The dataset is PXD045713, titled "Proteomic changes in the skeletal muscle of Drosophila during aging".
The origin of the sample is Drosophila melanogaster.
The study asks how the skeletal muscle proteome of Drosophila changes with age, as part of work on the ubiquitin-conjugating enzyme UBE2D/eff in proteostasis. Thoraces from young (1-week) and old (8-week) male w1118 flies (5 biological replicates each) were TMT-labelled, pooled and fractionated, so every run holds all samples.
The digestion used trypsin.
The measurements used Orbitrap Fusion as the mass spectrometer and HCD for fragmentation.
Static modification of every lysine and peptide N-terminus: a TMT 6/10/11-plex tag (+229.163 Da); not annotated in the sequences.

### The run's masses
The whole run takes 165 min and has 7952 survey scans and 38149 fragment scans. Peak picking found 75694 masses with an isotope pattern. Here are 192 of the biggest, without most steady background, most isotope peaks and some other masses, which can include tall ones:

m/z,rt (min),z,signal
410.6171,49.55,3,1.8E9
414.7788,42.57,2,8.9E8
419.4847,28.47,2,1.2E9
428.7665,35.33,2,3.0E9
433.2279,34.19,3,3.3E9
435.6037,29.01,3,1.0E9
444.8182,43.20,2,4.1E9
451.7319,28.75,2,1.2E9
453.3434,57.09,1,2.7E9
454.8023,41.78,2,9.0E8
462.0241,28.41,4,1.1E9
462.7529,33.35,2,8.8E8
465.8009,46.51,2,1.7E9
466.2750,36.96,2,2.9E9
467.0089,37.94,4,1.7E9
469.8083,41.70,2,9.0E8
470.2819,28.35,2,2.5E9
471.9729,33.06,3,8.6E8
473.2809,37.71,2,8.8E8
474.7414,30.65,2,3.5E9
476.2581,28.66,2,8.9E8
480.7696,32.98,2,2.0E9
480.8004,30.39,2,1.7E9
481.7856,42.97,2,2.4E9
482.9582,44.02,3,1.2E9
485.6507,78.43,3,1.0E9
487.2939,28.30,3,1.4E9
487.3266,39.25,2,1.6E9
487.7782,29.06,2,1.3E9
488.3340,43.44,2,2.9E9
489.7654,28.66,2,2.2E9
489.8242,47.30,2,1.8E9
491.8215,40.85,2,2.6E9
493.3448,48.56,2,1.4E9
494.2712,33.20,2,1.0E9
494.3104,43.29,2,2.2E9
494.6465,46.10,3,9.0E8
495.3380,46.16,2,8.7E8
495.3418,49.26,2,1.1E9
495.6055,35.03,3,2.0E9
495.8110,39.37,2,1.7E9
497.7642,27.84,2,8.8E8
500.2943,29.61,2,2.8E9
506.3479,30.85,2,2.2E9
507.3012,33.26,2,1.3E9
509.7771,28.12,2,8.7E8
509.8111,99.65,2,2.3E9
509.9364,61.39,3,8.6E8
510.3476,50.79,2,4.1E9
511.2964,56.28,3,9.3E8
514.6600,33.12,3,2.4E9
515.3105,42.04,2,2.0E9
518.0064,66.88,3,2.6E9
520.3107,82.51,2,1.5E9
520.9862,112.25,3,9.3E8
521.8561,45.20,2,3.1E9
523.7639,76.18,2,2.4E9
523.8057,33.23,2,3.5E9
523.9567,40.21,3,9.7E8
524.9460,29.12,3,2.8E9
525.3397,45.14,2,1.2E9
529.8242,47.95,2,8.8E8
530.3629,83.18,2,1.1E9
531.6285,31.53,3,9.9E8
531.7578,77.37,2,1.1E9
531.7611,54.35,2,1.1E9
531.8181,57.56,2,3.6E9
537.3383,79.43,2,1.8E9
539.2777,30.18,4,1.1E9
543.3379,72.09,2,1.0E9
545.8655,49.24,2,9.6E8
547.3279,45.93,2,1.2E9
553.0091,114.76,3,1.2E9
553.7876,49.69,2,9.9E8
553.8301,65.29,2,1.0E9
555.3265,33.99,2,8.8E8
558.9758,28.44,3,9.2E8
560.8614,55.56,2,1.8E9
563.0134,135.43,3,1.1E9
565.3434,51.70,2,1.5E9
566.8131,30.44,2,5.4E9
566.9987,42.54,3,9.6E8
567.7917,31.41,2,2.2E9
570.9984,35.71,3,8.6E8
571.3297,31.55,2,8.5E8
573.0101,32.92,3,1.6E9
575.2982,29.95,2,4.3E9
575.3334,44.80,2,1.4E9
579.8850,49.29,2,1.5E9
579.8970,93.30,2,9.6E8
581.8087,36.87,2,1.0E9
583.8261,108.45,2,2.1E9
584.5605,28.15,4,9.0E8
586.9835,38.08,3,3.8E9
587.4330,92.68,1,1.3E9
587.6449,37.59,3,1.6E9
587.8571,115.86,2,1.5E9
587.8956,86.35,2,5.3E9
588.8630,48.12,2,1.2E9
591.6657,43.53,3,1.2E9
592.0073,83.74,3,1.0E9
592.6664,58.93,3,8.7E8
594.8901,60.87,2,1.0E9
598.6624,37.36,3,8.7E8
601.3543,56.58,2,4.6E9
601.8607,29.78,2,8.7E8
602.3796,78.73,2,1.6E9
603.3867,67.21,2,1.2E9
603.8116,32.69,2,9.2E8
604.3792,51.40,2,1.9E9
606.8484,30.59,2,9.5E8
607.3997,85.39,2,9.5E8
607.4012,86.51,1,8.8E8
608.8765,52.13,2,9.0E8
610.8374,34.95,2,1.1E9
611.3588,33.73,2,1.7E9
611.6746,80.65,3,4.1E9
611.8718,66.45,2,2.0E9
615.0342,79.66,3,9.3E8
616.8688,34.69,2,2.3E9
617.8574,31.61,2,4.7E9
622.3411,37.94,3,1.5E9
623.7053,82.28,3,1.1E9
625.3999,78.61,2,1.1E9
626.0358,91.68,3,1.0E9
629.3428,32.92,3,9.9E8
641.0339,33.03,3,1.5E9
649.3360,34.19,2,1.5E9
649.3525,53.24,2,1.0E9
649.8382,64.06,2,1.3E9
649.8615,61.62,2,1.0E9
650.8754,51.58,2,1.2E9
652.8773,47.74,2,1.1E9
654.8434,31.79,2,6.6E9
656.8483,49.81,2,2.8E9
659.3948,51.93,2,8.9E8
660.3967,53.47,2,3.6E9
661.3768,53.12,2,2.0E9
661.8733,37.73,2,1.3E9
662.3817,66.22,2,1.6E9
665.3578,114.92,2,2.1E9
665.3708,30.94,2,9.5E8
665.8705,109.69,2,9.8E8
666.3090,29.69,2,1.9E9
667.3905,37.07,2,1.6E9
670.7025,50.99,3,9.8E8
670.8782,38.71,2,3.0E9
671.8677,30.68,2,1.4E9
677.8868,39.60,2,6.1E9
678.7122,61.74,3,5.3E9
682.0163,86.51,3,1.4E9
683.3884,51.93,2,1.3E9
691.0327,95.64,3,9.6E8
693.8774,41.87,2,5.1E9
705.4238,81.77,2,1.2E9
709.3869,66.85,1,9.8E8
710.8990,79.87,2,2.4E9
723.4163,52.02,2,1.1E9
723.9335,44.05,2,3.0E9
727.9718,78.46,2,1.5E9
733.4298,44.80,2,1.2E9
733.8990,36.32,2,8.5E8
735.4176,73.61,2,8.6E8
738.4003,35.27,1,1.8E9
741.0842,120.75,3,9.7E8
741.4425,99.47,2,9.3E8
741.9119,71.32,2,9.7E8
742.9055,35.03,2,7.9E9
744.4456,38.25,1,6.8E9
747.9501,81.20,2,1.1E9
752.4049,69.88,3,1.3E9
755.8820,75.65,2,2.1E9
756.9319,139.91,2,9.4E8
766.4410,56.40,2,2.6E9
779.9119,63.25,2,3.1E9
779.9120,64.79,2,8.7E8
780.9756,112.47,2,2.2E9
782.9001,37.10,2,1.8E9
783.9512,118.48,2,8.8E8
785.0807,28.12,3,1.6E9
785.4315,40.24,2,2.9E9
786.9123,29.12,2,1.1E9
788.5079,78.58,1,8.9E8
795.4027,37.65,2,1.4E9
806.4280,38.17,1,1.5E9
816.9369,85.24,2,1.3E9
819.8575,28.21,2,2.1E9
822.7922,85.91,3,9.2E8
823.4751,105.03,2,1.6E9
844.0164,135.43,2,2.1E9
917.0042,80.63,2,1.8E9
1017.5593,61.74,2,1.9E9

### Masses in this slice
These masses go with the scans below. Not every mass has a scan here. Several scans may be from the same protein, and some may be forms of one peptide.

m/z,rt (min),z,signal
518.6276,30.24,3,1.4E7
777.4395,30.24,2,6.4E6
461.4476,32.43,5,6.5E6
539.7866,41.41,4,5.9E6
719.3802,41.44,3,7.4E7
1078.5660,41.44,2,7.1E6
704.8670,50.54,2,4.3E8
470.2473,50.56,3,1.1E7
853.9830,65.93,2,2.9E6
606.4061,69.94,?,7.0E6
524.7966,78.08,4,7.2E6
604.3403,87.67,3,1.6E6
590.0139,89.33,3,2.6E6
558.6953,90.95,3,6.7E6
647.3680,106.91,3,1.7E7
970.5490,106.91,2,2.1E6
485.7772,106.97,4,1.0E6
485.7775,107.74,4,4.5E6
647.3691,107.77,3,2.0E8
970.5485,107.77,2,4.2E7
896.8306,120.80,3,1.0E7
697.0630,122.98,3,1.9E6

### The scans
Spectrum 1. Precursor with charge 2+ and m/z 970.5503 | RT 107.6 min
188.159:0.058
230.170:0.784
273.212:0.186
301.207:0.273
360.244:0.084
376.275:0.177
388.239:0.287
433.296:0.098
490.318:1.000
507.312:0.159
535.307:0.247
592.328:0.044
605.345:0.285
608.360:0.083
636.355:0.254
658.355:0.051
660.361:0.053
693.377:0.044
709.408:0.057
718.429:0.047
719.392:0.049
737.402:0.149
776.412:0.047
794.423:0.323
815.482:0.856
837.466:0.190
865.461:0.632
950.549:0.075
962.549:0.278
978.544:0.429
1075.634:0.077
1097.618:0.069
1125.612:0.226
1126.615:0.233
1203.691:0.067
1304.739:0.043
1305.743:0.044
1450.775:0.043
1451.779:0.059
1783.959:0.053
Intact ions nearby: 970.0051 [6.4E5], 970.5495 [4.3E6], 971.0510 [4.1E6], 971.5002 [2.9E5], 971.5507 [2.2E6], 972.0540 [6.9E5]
Assignment: ASFTTGALFPIDGGK 0.99
Interpreted peaks: y3 490.32, y6 815.48, intact tag 230.17, b7 865.46, b8 978.54, b6 794.42, b2 388.24, y4 605.35, y7 962.55, b1 301.21, b4 636.36, b3 535.31, b9 iso1 1126.62, b9 1125.61, a7 837.47, a1 273.21, y1 376.28, a3 507.31, b5 737.40, y2 433.30, a2 360.24, a4 608.36, y8 1075.63, a8 950.55, a9 1097.62, y10 1203.69, b12 iso1 1451.78, a5 709.41, b5-H2O 719.39, b6-H2O 776.41, y5 718.43, y11 iso1 1305.74, b12 1450.78, y11 1304.74

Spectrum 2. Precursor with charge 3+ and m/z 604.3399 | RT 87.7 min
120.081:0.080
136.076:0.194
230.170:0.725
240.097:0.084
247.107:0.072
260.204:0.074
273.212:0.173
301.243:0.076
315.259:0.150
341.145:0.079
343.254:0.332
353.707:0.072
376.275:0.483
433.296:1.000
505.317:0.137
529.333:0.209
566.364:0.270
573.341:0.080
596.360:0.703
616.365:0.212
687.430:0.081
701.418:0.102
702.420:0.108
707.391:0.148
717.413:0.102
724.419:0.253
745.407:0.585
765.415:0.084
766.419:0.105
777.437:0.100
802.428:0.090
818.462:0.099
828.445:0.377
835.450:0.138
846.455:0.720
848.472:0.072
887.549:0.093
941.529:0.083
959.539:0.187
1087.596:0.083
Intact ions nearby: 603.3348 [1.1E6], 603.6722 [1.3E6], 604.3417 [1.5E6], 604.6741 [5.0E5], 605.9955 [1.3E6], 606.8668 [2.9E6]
Assignment: IWSETLQQYGK 0.99
Interpreted peaks: y2 433.30, intact tag 230.17, b5 846.46, y3 596.36, b4 745.41, y1 376.28, b5-H2O 828.45, b1 343.25, y4 724.42, b3 616.37, b2 529.33, Y immonium 136.08, b6 959.54, a1 315.26, y4-NH3 707.39, y5-NH3 835.45, a4 717.41, a5 818.46, b6-H2O 941.53, b7 1087.60

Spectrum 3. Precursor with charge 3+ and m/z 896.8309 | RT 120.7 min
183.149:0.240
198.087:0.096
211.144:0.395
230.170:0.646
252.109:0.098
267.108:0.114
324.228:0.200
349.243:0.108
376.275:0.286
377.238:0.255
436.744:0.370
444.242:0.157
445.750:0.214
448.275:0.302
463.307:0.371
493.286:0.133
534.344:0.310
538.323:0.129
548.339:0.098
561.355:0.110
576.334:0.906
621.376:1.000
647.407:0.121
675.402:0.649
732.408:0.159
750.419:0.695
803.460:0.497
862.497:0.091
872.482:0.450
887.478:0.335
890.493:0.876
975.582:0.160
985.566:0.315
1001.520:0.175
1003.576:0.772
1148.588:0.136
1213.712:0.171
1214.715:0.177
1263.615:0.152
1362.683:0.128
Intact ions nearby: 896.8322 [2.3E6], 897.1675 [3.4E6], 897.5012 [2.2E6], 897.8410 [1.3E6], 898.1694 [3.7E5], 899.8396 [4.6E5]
Assignment: FAQVQSLPLIVDFNHESASK 0.99
Interpreted peaks: y4 621.38, b3 576.33, b6 890.49, b7 1003.58, y5 750.42, b4 675.40, intact tag 230.17, b5 803.46, b6-H2O 872.48, internal LP 211.14, y2 463.31, y6 887.48, b7-H2O 985.57, y3 534.34, b2 448.28, y1 376.28, b1 377.24, internal LP-CO 183.15, internal LPL 324.23, b9 iso1 1214.72, y7 1001.52, b9 1213.71, a7 975.58, y5-H2O 732.41, y6(2+) 444.24, y9 1263.62, y8 1148.59, internal PLIVD 538.32, y10 1362.68, a4 647.41, internal HE 267.11, a1 349.24, a3 548.34, internal NH 252.11, a6 862.50

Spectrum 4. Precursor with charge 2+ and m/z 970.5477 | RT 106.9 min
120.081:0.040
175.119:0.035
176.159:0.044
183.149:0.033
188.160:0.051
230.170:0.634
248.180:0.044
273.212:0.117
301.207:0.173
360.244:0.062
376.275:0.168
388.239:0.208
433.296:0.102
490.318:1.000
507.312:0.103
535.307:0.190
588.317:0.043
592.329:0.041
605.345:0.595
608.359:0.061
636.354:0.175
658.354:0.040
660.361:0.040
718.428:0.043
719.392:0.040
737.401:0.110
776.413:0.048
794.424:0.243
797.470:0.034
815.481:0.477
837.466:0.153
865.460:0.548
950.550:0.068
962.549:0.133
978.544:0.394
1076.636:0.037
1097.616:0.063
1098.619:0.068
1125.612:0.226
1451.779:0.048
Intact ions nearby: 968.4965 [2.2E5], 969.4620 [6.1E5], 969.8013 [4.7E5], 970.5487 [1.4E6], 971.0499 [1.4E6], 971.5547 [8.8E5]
The same precursor as scan 1. Shared peaks include scan 1's b9, y1, y2, y3, y4, y5, y6 and y7.
Assignment: ASFTTGALFPIDGGK 0.99
Interpreted peaks: y3 490.32, intact tag 230.17, y4 605.35, b7 865.46, y6 815.48, b8 978.54, b6 794.42, b9 1125.61, b2 388.24, b3 535.31, b4 636.35, b1 301.21, y1 376.28, a7 837.47, y7 962.55, a1 273.21, b5 737.40, a3 507.31, y2 433.30, a9 iso1 1098.62, a8 950.55, a9 1097.62, a2 360.24, a4 608.36, b6-H2O 776.41, y4-NH3 588.32, y5 718.43, F immonium 120.08, b5-H2O 719.39, y6-H2O 797.47

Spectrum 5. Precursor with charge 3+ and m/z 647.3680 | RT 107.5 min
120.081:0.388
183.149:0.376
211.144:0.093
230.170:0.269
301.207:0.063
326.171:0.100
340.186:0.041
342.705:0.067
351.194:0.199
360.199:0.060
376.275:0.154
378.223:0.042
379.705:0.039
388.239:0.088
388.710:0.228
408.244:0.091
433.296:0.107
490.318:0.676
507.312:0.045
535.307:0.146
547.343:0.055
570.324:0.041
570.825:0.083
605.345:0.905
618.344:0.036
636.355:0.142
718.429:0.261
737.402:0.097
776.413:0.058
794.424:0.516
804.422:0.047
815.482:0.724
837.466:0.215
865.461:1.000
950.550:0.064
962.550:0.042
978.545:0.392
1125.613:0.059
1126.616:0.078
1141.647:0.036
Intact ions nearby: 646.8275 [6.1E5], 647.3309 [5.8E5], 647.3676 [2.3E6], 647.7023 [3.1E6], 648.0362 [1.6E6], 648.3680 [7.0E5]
The same neutral mass as scan 4, at another charge. Recurring here: that scan's b9, y1, y2, y3, y4, y5, y6 and y7.
Assignment: ASFTTGALFPIDGGK 0.99
Interpreted peaks: b7 865.46, y4 605.35, y6 815.48, y3 490.32, b6 794.42, b8 978.55, F immonium 120.08, internal PI-CO 183.15, intact tag 230.17, y5 718.43, a7 837.47, y1 376.28, b3 535.31, b4 636.36, y2 433.30, internal PID 326.17, b5 737.40, internal PI 211.14, y6(2+) 408.24, b2 388.24, b9 iso1 1126.62, a8 950.55, b1 301.21, b9 1125.61, b6-H2O 776.41, a3 507.31, y7 962.55, b4-H2O 618.34

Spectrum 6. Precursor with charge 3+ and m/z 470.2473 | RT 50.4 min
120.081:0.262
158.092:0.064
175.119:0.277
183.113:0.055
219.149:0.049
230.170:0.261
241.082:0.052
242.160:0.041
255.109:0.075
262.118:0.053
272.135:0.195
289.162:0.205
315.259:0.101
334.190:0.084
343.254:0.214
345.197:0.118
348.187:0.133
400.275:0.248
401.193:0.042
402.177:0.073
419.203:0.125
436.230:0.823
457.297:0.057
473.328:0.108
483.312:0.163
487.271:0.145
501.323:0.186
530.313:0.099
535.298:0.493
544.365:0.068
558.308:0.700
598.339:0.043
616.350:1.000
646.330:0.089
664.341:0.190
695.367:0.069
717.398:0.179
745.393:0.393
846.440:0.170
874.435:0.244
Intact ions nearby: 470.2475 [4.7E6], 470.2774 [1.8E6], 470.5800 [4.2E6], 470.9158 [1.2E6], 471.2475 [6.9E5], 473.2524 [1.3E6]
Assignment: LGTDEEVFNR 0.99
Interpreted peaks: b4 616.35, y3 436.23, y4 535.30, b5 745.39, y1 175.12, F immonium 120.08, intact tag 230.17, b2 400.28, b6 874.44, b1 343.25, y2 289.16, y2-NH3 272.14, y5 664.34, b3 501.32, a5 717.40, a6 846.44, b3-H2O 483.31, y3-NH3 419.20, a3 473.33, a1 315.26, y5-H2O 646.33, y1-NH3 158.09, internal FN 262.12, b4-H2O 598.34

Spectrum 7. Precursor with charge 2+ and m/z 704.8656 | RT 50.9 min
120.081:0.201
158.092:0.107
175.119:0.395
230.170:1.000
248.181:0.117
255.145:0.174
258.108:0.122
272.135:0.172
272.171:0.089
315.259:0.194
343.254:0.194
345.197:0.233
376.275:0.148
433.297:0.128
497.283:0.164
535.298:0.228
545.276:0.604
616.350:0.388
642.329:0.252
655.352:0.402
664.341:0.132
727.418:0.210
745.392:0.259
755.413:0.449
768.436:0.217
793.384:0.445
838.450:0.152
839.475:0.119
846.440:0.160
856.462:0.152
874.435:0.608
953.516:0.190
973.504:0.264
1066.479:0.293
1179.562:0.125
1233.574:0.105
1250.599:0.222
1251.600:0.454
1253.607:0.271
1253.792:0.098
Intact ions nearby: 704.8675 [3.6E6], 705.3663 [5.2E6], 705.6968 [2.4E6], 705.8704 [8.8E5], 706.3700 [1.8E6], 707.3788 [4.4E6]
The same neutral mass as scan 6, in a different charge state and at about the same time. The peaks in common include scan 6's b1, b4, b5, b6, y1, y4 and y5.
Assignment: LGTDEEVFNR 0.99
Interpreted peaks: intact tag 230.17, b6 874.44, y6 793.38, y1 175.12, b4 616.35, y9 1066.48, b7 973.50, b5 745.39, y4 535.30, F immonium 120.08, b1 343.25, a1 315.26, y2-NH3 272.14, a6 846.44, y5 664.34, y1-NH3 158.09

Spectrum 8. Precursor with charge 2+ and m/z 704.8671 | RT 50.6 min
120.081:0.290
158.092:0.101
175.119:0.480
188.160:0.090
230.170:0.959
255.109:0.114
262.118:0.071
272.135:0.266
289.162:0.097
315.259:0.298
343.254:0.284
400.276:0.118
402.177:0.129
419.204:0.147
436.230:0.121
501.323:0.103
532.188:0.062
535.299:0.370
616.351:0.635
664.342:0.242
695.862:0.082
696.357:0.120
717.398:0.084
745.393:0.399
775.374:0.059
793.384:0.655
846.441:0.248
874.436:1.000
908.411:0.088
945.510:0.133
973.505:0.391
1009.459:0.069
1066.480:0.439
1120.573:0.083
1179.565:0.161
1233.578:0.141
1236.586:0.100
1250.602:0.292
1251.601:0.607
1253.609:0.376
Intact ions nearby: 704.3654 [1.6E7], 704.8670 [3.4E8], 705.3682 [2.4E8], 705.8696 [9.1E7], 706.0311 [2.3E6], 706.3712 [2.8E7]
The same neutral mass as scan 6, at another charge and at about the same time. Shared peaks include that scan's b4, b5, b6, y1, y2, y3, y4 and y5.
Assignment: LGTDEEVFNR 0.99
Interpreted peaks: b6 874.44, intact tag 230.17, y6 793.38, b4 616.35, y1 175.12, y9 1066.48, b5 745.39, b7 973.51, y4 535.30, a1 315.26, F immonium 120.08, b1 343.25, y2-NH3 272.14, a6 846.44, y5 664.34, y3-NH3 419.20, a7 945.51, y3 436.23, p-NH3(2+) 696.36, b2 400.28, b3 501.32, y1-NH3 158.09, y2 289.16, y7 908.41, a5 717.40, b8 1120.57, p-H2O(2+) 695.86, internal FN 262.12, y8 1009.46, y6-H2O 775.37

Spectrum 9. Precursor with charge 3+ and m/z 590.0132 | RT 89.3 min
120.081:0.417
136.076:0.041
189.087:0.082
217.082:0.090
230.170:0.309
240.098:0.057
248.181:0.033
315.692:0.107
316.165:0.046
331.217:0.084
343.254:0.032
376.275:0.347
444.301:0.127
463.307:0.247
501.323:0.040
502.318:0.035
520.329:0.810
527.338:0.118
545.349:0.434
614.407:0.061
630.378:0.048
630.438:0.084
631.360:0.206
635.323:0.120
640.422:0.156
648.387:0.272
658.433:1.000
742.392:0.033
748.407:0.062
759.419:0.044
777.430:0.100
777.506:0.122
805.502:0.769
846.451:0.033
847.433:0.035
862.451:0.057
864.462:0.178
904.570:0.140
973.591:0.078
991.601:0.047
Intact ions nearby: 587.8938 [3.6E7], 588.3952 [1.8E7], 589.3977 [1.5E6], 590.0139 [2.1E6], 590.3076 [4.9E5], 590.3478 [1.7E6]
Assignment: TITLFVSEQGSK 0.99
Interpreted peaks: b4 658.43, y3 520.33, b5 805.50, b3 545.35, F immonium 120.08, y1 376.28, intact tag 230.17, y4 648.39, y2 463.31, y4-NH3 631.36, y6 864.46, b4-H2O 640.42, b6 904.57, b2 444.30, a5 777.51, b3-H2O 527.34, y4-H2O(2+) 315.69, y5 777.43, internal SE 217.08, b1 331.22, a4 630.44, internal SE-CO 189.09, b7-H2O 973.59, y4-H2O 630.38, b7 991.60, y5-H2O 759.42, y3-H2O 502.32, y6-NH3 847.43, y6-H2O 846.45

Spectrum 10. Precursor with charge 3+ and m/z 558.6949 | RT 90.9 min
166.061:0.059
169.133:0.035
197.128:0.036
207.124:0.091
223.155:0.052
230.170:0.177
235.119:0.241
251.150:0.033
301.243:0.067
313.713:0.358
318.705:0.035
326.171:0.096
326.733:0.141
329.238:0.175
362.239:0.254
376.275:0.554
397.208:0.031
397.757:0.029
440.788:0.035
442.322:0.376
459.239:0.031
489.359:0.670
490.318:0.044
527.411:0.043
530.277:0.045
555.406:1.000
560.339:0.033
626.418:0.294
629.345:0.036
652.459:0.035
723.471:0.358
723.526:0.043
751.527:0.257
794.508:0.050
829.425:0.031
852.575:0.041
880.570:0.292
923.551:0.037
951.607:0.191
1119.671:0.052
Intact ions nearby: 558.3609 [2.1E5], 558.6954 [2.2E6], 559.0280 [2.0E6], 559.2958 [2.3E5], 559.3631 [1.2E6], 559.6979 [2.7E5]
Assignment: VILPVEAPHIK 0.99
Interpreted peaks: b3 555.41, y2 489.36, y1 376.28, b2 442.32, y3(2+) 313.71, y4 723.47, y3 626.42, b6 880.57, b5 751.53, y4(2+) 362.24, internal PH 235.12, b7 951.61, intact tag 230.17, b1 329.24, internal PVE 326.17, internal PH-CO 207.12, a1 301.24, internal HI-CO 223.16, y8 1119.67, y5 794.51, a3 527.41, a6 852.58, y6 923.55, internal PV 197.13, b4 652.46, internal PV-CO 169.13, internal HI 251.15, y8(2+) 560.34, internal PVEA 397.21, y5(2+) 397.76

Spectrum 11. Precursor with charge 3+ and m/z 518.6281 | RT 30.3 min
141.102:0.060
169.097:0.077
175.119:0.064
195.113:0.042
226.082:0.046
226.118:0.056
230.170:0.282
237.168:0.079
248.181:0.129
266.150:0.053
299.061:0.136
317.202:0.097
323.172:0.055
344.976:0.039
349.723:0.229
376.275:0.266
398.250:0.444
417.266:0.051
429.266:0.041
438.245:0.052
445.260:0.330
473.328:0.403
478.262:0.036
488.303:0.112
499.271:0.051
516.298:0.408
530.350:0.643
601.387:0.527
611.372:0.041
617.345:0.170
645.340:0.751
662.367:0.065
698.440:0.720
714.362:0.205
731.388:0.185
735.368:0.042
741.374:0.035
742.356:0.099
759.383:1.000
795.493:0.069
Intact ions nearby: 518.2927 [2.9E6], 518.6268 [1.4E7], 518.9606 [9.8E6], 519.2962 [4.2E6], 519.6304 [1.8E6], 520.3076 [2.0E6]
Assignment: SQAENPPAGPK 0.99
Interpreted peaks: b5 759.38, b4 645.34, y5 698.44, y3 530.35, y4 601.39, y6(2+) 398.25, b3 516.30, y2 473.33, b2 445.26, intact tag 230.17, y1 376.28, y5(2+) 349.72, a5 731.39, a4 617.35, a3 488.30, b5-NH3 742.36, b1 317.20, y2(2+) 237.17, internal PA 169.10, y6 795.49, internal PA-CO 141.10, internal PAG 226.12, internal PPAG 323.17, internal PPA 266.15, b3-NH3 499.27, a2 417.27, internal PP 195.11, b5-H2O 741.37

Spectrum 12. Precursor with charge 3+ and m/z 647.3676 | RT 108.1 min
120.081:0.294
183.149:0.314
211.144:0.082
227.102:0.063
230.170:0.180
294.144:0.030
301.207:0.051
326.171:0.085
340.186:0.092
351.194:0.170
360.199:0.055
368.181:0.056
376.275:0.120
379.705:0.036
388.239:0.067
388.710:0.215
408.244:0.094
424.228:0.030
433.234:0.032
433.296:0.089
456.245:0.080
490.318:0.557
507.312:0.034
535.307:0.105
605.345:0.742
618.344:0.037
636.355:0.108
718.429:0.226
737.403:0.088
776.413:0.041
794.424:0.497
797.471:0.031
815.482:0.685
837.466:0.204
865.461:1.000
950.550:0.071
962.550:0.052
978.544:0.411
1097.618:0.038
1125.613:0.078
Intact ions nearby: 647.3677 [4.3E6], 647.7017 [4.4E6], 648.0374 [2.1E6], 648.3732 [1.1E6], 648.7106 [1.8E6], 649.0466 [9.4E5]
Same neutral mass as scan 4, at another charge. Recurring here: scan 4's b9, y1, y2, y3, y4, y5, y6 and y7.
Assignment: ASFTTGALFPIDGGK 0.99
Interpreted peaks: b7 865.46, y4 605.35, y6 815.48, y3 490.32, b6 794.42, b8 978.54, internal PI-CO 183.15, F immonium 120.08, y5 718.43, a7 837.47, intact tag 230.17, y1 376.28, b4 636.36, b3 535.31, y6(2+) 408.24, y2 433.30, b5 737.40, internal PID 326.17, internal PI 211.14, b9 1125.61, a8 950.55, b2 388.24, y7 962.55, b1 301.21, b6-H2O 776.41, a9 1097.62, b4-H2O 618.34, a3 507.31, y6-H2O 797.47

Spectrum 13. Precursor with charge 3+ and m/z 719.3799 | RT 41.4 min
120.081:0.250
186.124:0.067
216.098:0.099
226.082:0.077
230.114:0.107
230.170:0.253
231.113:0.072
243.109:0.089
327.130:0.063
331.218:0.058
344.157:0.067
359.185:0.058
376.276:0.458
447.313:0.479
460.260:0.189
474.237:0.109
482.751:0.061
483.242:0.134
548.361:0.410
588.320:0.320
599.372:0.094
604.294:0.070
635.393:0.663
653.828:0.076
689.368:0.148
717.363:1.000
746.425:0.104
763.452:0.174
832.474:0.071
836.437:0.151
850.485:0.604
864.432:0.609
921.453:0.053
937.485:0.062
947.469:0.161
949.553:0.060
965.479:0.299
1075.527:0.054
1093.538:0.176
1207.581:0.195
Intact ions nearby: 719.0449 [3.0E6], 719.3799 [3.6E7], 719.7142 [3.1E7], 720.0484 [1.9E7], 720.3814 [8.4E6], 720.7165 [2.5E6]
Assignment: TEQEFTQNVSQSTAK 0.99
Interpreted peaks: b4 717.36, y4 635.39, b5 864.43, y6 850.49, y2 447.31, y1 376.28, y3 548.36, b3 588.32, b6 965.48, intact tag 230.17, F immonium 120.08, b8 1207.58, b2 460.26, b7 1093.54, y5 763.45, b6-H2O 947.47, a5 836.44, a4 689.37, internal TQ 230.11, y5-NH3 746.43, internal SQ 216.10, internal QN 243.11, y6-H2O 832.47, internal TQN 344.16, a6 937.49, y7 949.55, b1 331.22, b7-H2O 1075.53

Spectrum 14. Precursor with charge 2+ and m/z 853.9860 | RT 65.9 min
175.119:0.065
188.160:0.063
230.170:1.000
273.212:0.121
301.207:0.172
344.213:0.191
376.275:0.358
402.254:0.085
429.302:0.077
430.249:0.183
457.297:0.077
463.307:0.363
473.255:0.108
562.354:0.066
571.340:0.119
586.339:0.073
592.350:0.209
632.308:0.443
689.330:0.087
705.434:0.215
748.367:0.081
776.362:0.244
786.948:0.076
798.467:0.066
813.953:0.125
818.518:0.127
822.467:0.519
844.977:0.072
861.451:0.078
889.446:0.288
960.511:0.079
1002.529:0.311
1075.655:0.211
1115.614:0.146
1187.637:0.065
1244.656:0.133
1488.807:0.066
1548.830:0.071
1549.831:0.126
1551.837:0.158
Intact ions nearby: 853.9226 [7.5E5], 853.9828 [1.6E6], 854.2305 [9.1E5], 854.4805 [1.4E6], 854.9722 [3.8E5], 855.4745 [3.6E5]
Assignment: AESDGSLLLESK 0.99
Interpreted peaks: intact tag 230.17, b4 632.31, y2 463.31, y1 376.28, b8 1002.53, b7 889.45, b6 776.36, y4 705.43, y8 1075.66, y3 592.35, b2 430.25, b1 301.21, b9 1115.61, b10 1244.66, y5 818.52, a1 273.21, b5 689.33, a2 402.25, a6 748.37, a7 861.45, y6-H2O(2+) 457.30, p-H2O(2+) 844.98

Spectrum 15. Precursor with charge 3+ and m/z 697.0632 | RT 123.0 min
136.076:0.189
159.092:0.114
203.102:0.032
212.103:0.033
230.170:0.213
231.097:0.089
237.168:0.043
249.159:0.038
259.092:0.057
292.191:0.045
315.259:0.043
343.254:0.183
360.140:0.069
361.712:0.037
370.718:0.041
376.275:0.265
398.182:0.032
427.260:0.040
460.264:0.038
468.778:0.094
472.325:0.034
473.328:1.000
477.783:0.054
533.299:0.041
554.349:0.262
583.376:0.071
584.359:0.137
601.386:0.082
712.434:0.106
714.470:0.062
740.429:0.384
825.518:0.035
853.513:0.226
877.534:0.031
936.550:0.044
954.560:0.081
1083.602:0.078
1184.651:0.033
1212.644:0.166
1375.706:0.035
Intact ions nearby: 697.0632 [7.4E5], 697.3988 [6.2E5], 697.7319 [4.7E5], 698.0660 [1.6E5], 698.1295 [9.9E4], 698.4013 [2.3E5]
Assignment: LPNWLTEEYLQPK 0.99
Interpreted peaks: y2 473.33, b4 740.43, y1 376.28, b3 554.35, b5 853.51, intact tag 230.17, Y immonium 136.08, b1 343.25, b8 1212.64, y3-NH3 584.36, W immonium 159.09, a4 712.43, internal TE 231.10, y3 601.39, b6 954.56, b7 1083.60, y3-H2O 583.38, internal TEE 360.14, y4 714.47, internal EE 259.09, b6-H2O 936.55, a1 315.26, y2(2+) 237.17, a5 825.52, b9 1375.71, a8 1184.65, internal PN 212.10, internal TE-CO 203.10, internal PNW 398.18, y5 877.53

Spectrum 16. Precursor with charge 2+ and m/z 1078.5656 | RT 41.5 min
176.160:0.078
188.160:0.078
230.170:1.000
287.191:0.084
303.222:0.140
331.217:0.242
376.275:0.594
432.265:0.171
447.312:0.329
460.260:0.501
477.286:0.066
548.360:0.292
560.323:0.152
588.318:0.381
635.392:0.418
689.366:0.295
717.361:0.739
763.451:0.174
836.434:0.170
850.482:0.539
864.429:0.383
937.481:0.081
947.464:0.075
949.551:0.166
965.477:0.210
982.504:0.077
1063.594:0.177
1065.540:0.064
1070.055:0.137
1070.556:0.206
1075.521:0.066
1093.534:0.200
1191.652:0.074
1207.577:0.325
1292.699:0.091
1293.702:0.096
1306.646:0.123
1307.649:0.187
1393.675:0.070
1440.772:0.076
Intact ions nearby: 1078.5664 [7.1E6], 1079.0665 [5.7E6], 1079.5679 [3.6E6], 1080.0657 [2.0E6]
Same neutral mass as scan 13, in a different charge state and at about the same time. Shared peaks include scan 13's b8, y1, y2, y3, y4, y5, y6 and y7.
Assignment: TEQEFTQNVSQSTAK 0.99
Interpreted peaks: intact tag 230.17, b4 717.36, y1 376.28, y6 850.48, b2 460.26, y4 635.39, b5 864.43, b3 588.32, y2 447.31, b8 1207.58, a4 689.37, y3 548.36, b1 331.22, b6 965.48, p-NH3(2+) iso1 1070.56, b7 1093.53, b9 iso1 1307.65, y8 1063.59, y5 763.45, a2 432.27, a5 836.43, y7 949.55, a3 560.32, a1 303.22, p-NH3(2+) 1070.06, b9 1306.65, y10 iso1 1293.70, y10 1292.70, a6 937.48, b6-H2O 947.46, y9 1191.65, b10 1393.68, b7-H2O 1075.52, a7 1065.54

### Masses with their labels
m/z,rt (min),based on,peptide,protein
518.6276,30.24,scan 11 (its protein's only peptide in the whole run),SQAENPPAGPK,"Uncharacterized protein, isoform A (A1Z765) (rests on one peptide)"
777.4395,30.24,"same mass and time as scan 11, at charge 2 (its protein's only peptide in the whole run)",SQAENPPAGPK,"Uncharacterized protein, isoform A (A1Z765) (rests on one peptide)"
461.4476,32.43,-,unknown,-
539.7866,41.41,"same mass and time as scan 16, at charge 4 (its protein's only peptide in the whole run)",TEQEFTQNVSQSTAK,eIF4G1 (rests on one peptide)
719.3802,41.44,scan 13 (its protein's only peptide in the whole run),TEQEFTQNVSQSTAK,eIF4G1 (rests on one peptide)
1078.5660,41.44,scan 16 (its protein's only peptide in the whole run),TEQEFTQNVSQSTAK,eIF4G1 (rests on one peptide)
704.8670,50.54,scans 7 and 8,LGTDEEVFNR,AnxB10
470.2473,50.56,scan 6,LGTDEEVFNR,AnxB10
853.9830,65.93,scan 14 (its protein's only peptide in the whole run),AESDGSLLLESK,flfl (rests on one peptide)
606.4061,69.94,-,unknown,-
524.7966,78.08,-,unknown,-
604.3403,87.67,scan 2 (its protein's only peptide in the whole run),IWSETLQQYGK,RH24570p (Q8IGG7) (rests on one peptide)
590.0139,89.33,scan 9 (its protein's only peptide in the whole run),TITLFVSEQGSK,PKD (rests on one peptide)
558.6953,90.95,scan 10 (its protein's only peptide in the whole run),VILPVEAPHIK,AANATL7 (rests on one peptide)
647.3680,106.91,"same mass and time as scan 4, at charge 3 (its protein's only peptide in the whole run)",ASFTTGALFPIDGGK,RH05486p (Q5BII6) (rests on one peptide)
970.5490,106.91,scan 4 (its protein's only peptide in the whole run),ASFTTGALFPIDGGK,RH05486p (Q5BII6) (rests on one peptide)
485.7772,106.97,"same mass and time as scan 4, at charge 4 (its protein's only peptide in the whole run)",ASFTTGALFPIDGGK,RH05486p (Q5BII6) (rests on one peptide)
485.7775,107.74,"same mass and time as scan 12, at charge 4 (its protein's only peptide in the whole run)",ASFTTGALFPIDGGK,RH05486p (Q5BII6) (rests on one peptide)
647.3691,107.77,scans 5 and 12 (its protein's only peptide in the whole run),ASFTTGALFPIDGGK,RH05486p (Q5BII6) (rests on one peptide)
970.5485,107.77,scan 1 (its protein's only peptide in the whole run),ASFTTGALFPIDGGK,RH05486p (Q5BII6) (rests on one peptide)
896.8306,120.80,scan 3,FAQVQSLPLIVDFNHESASK,Pdi
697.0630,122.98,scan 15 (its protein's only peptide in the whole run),LPNWLTEEYLQPK,AT20832p (Q8T8W7) (rests on one peptide)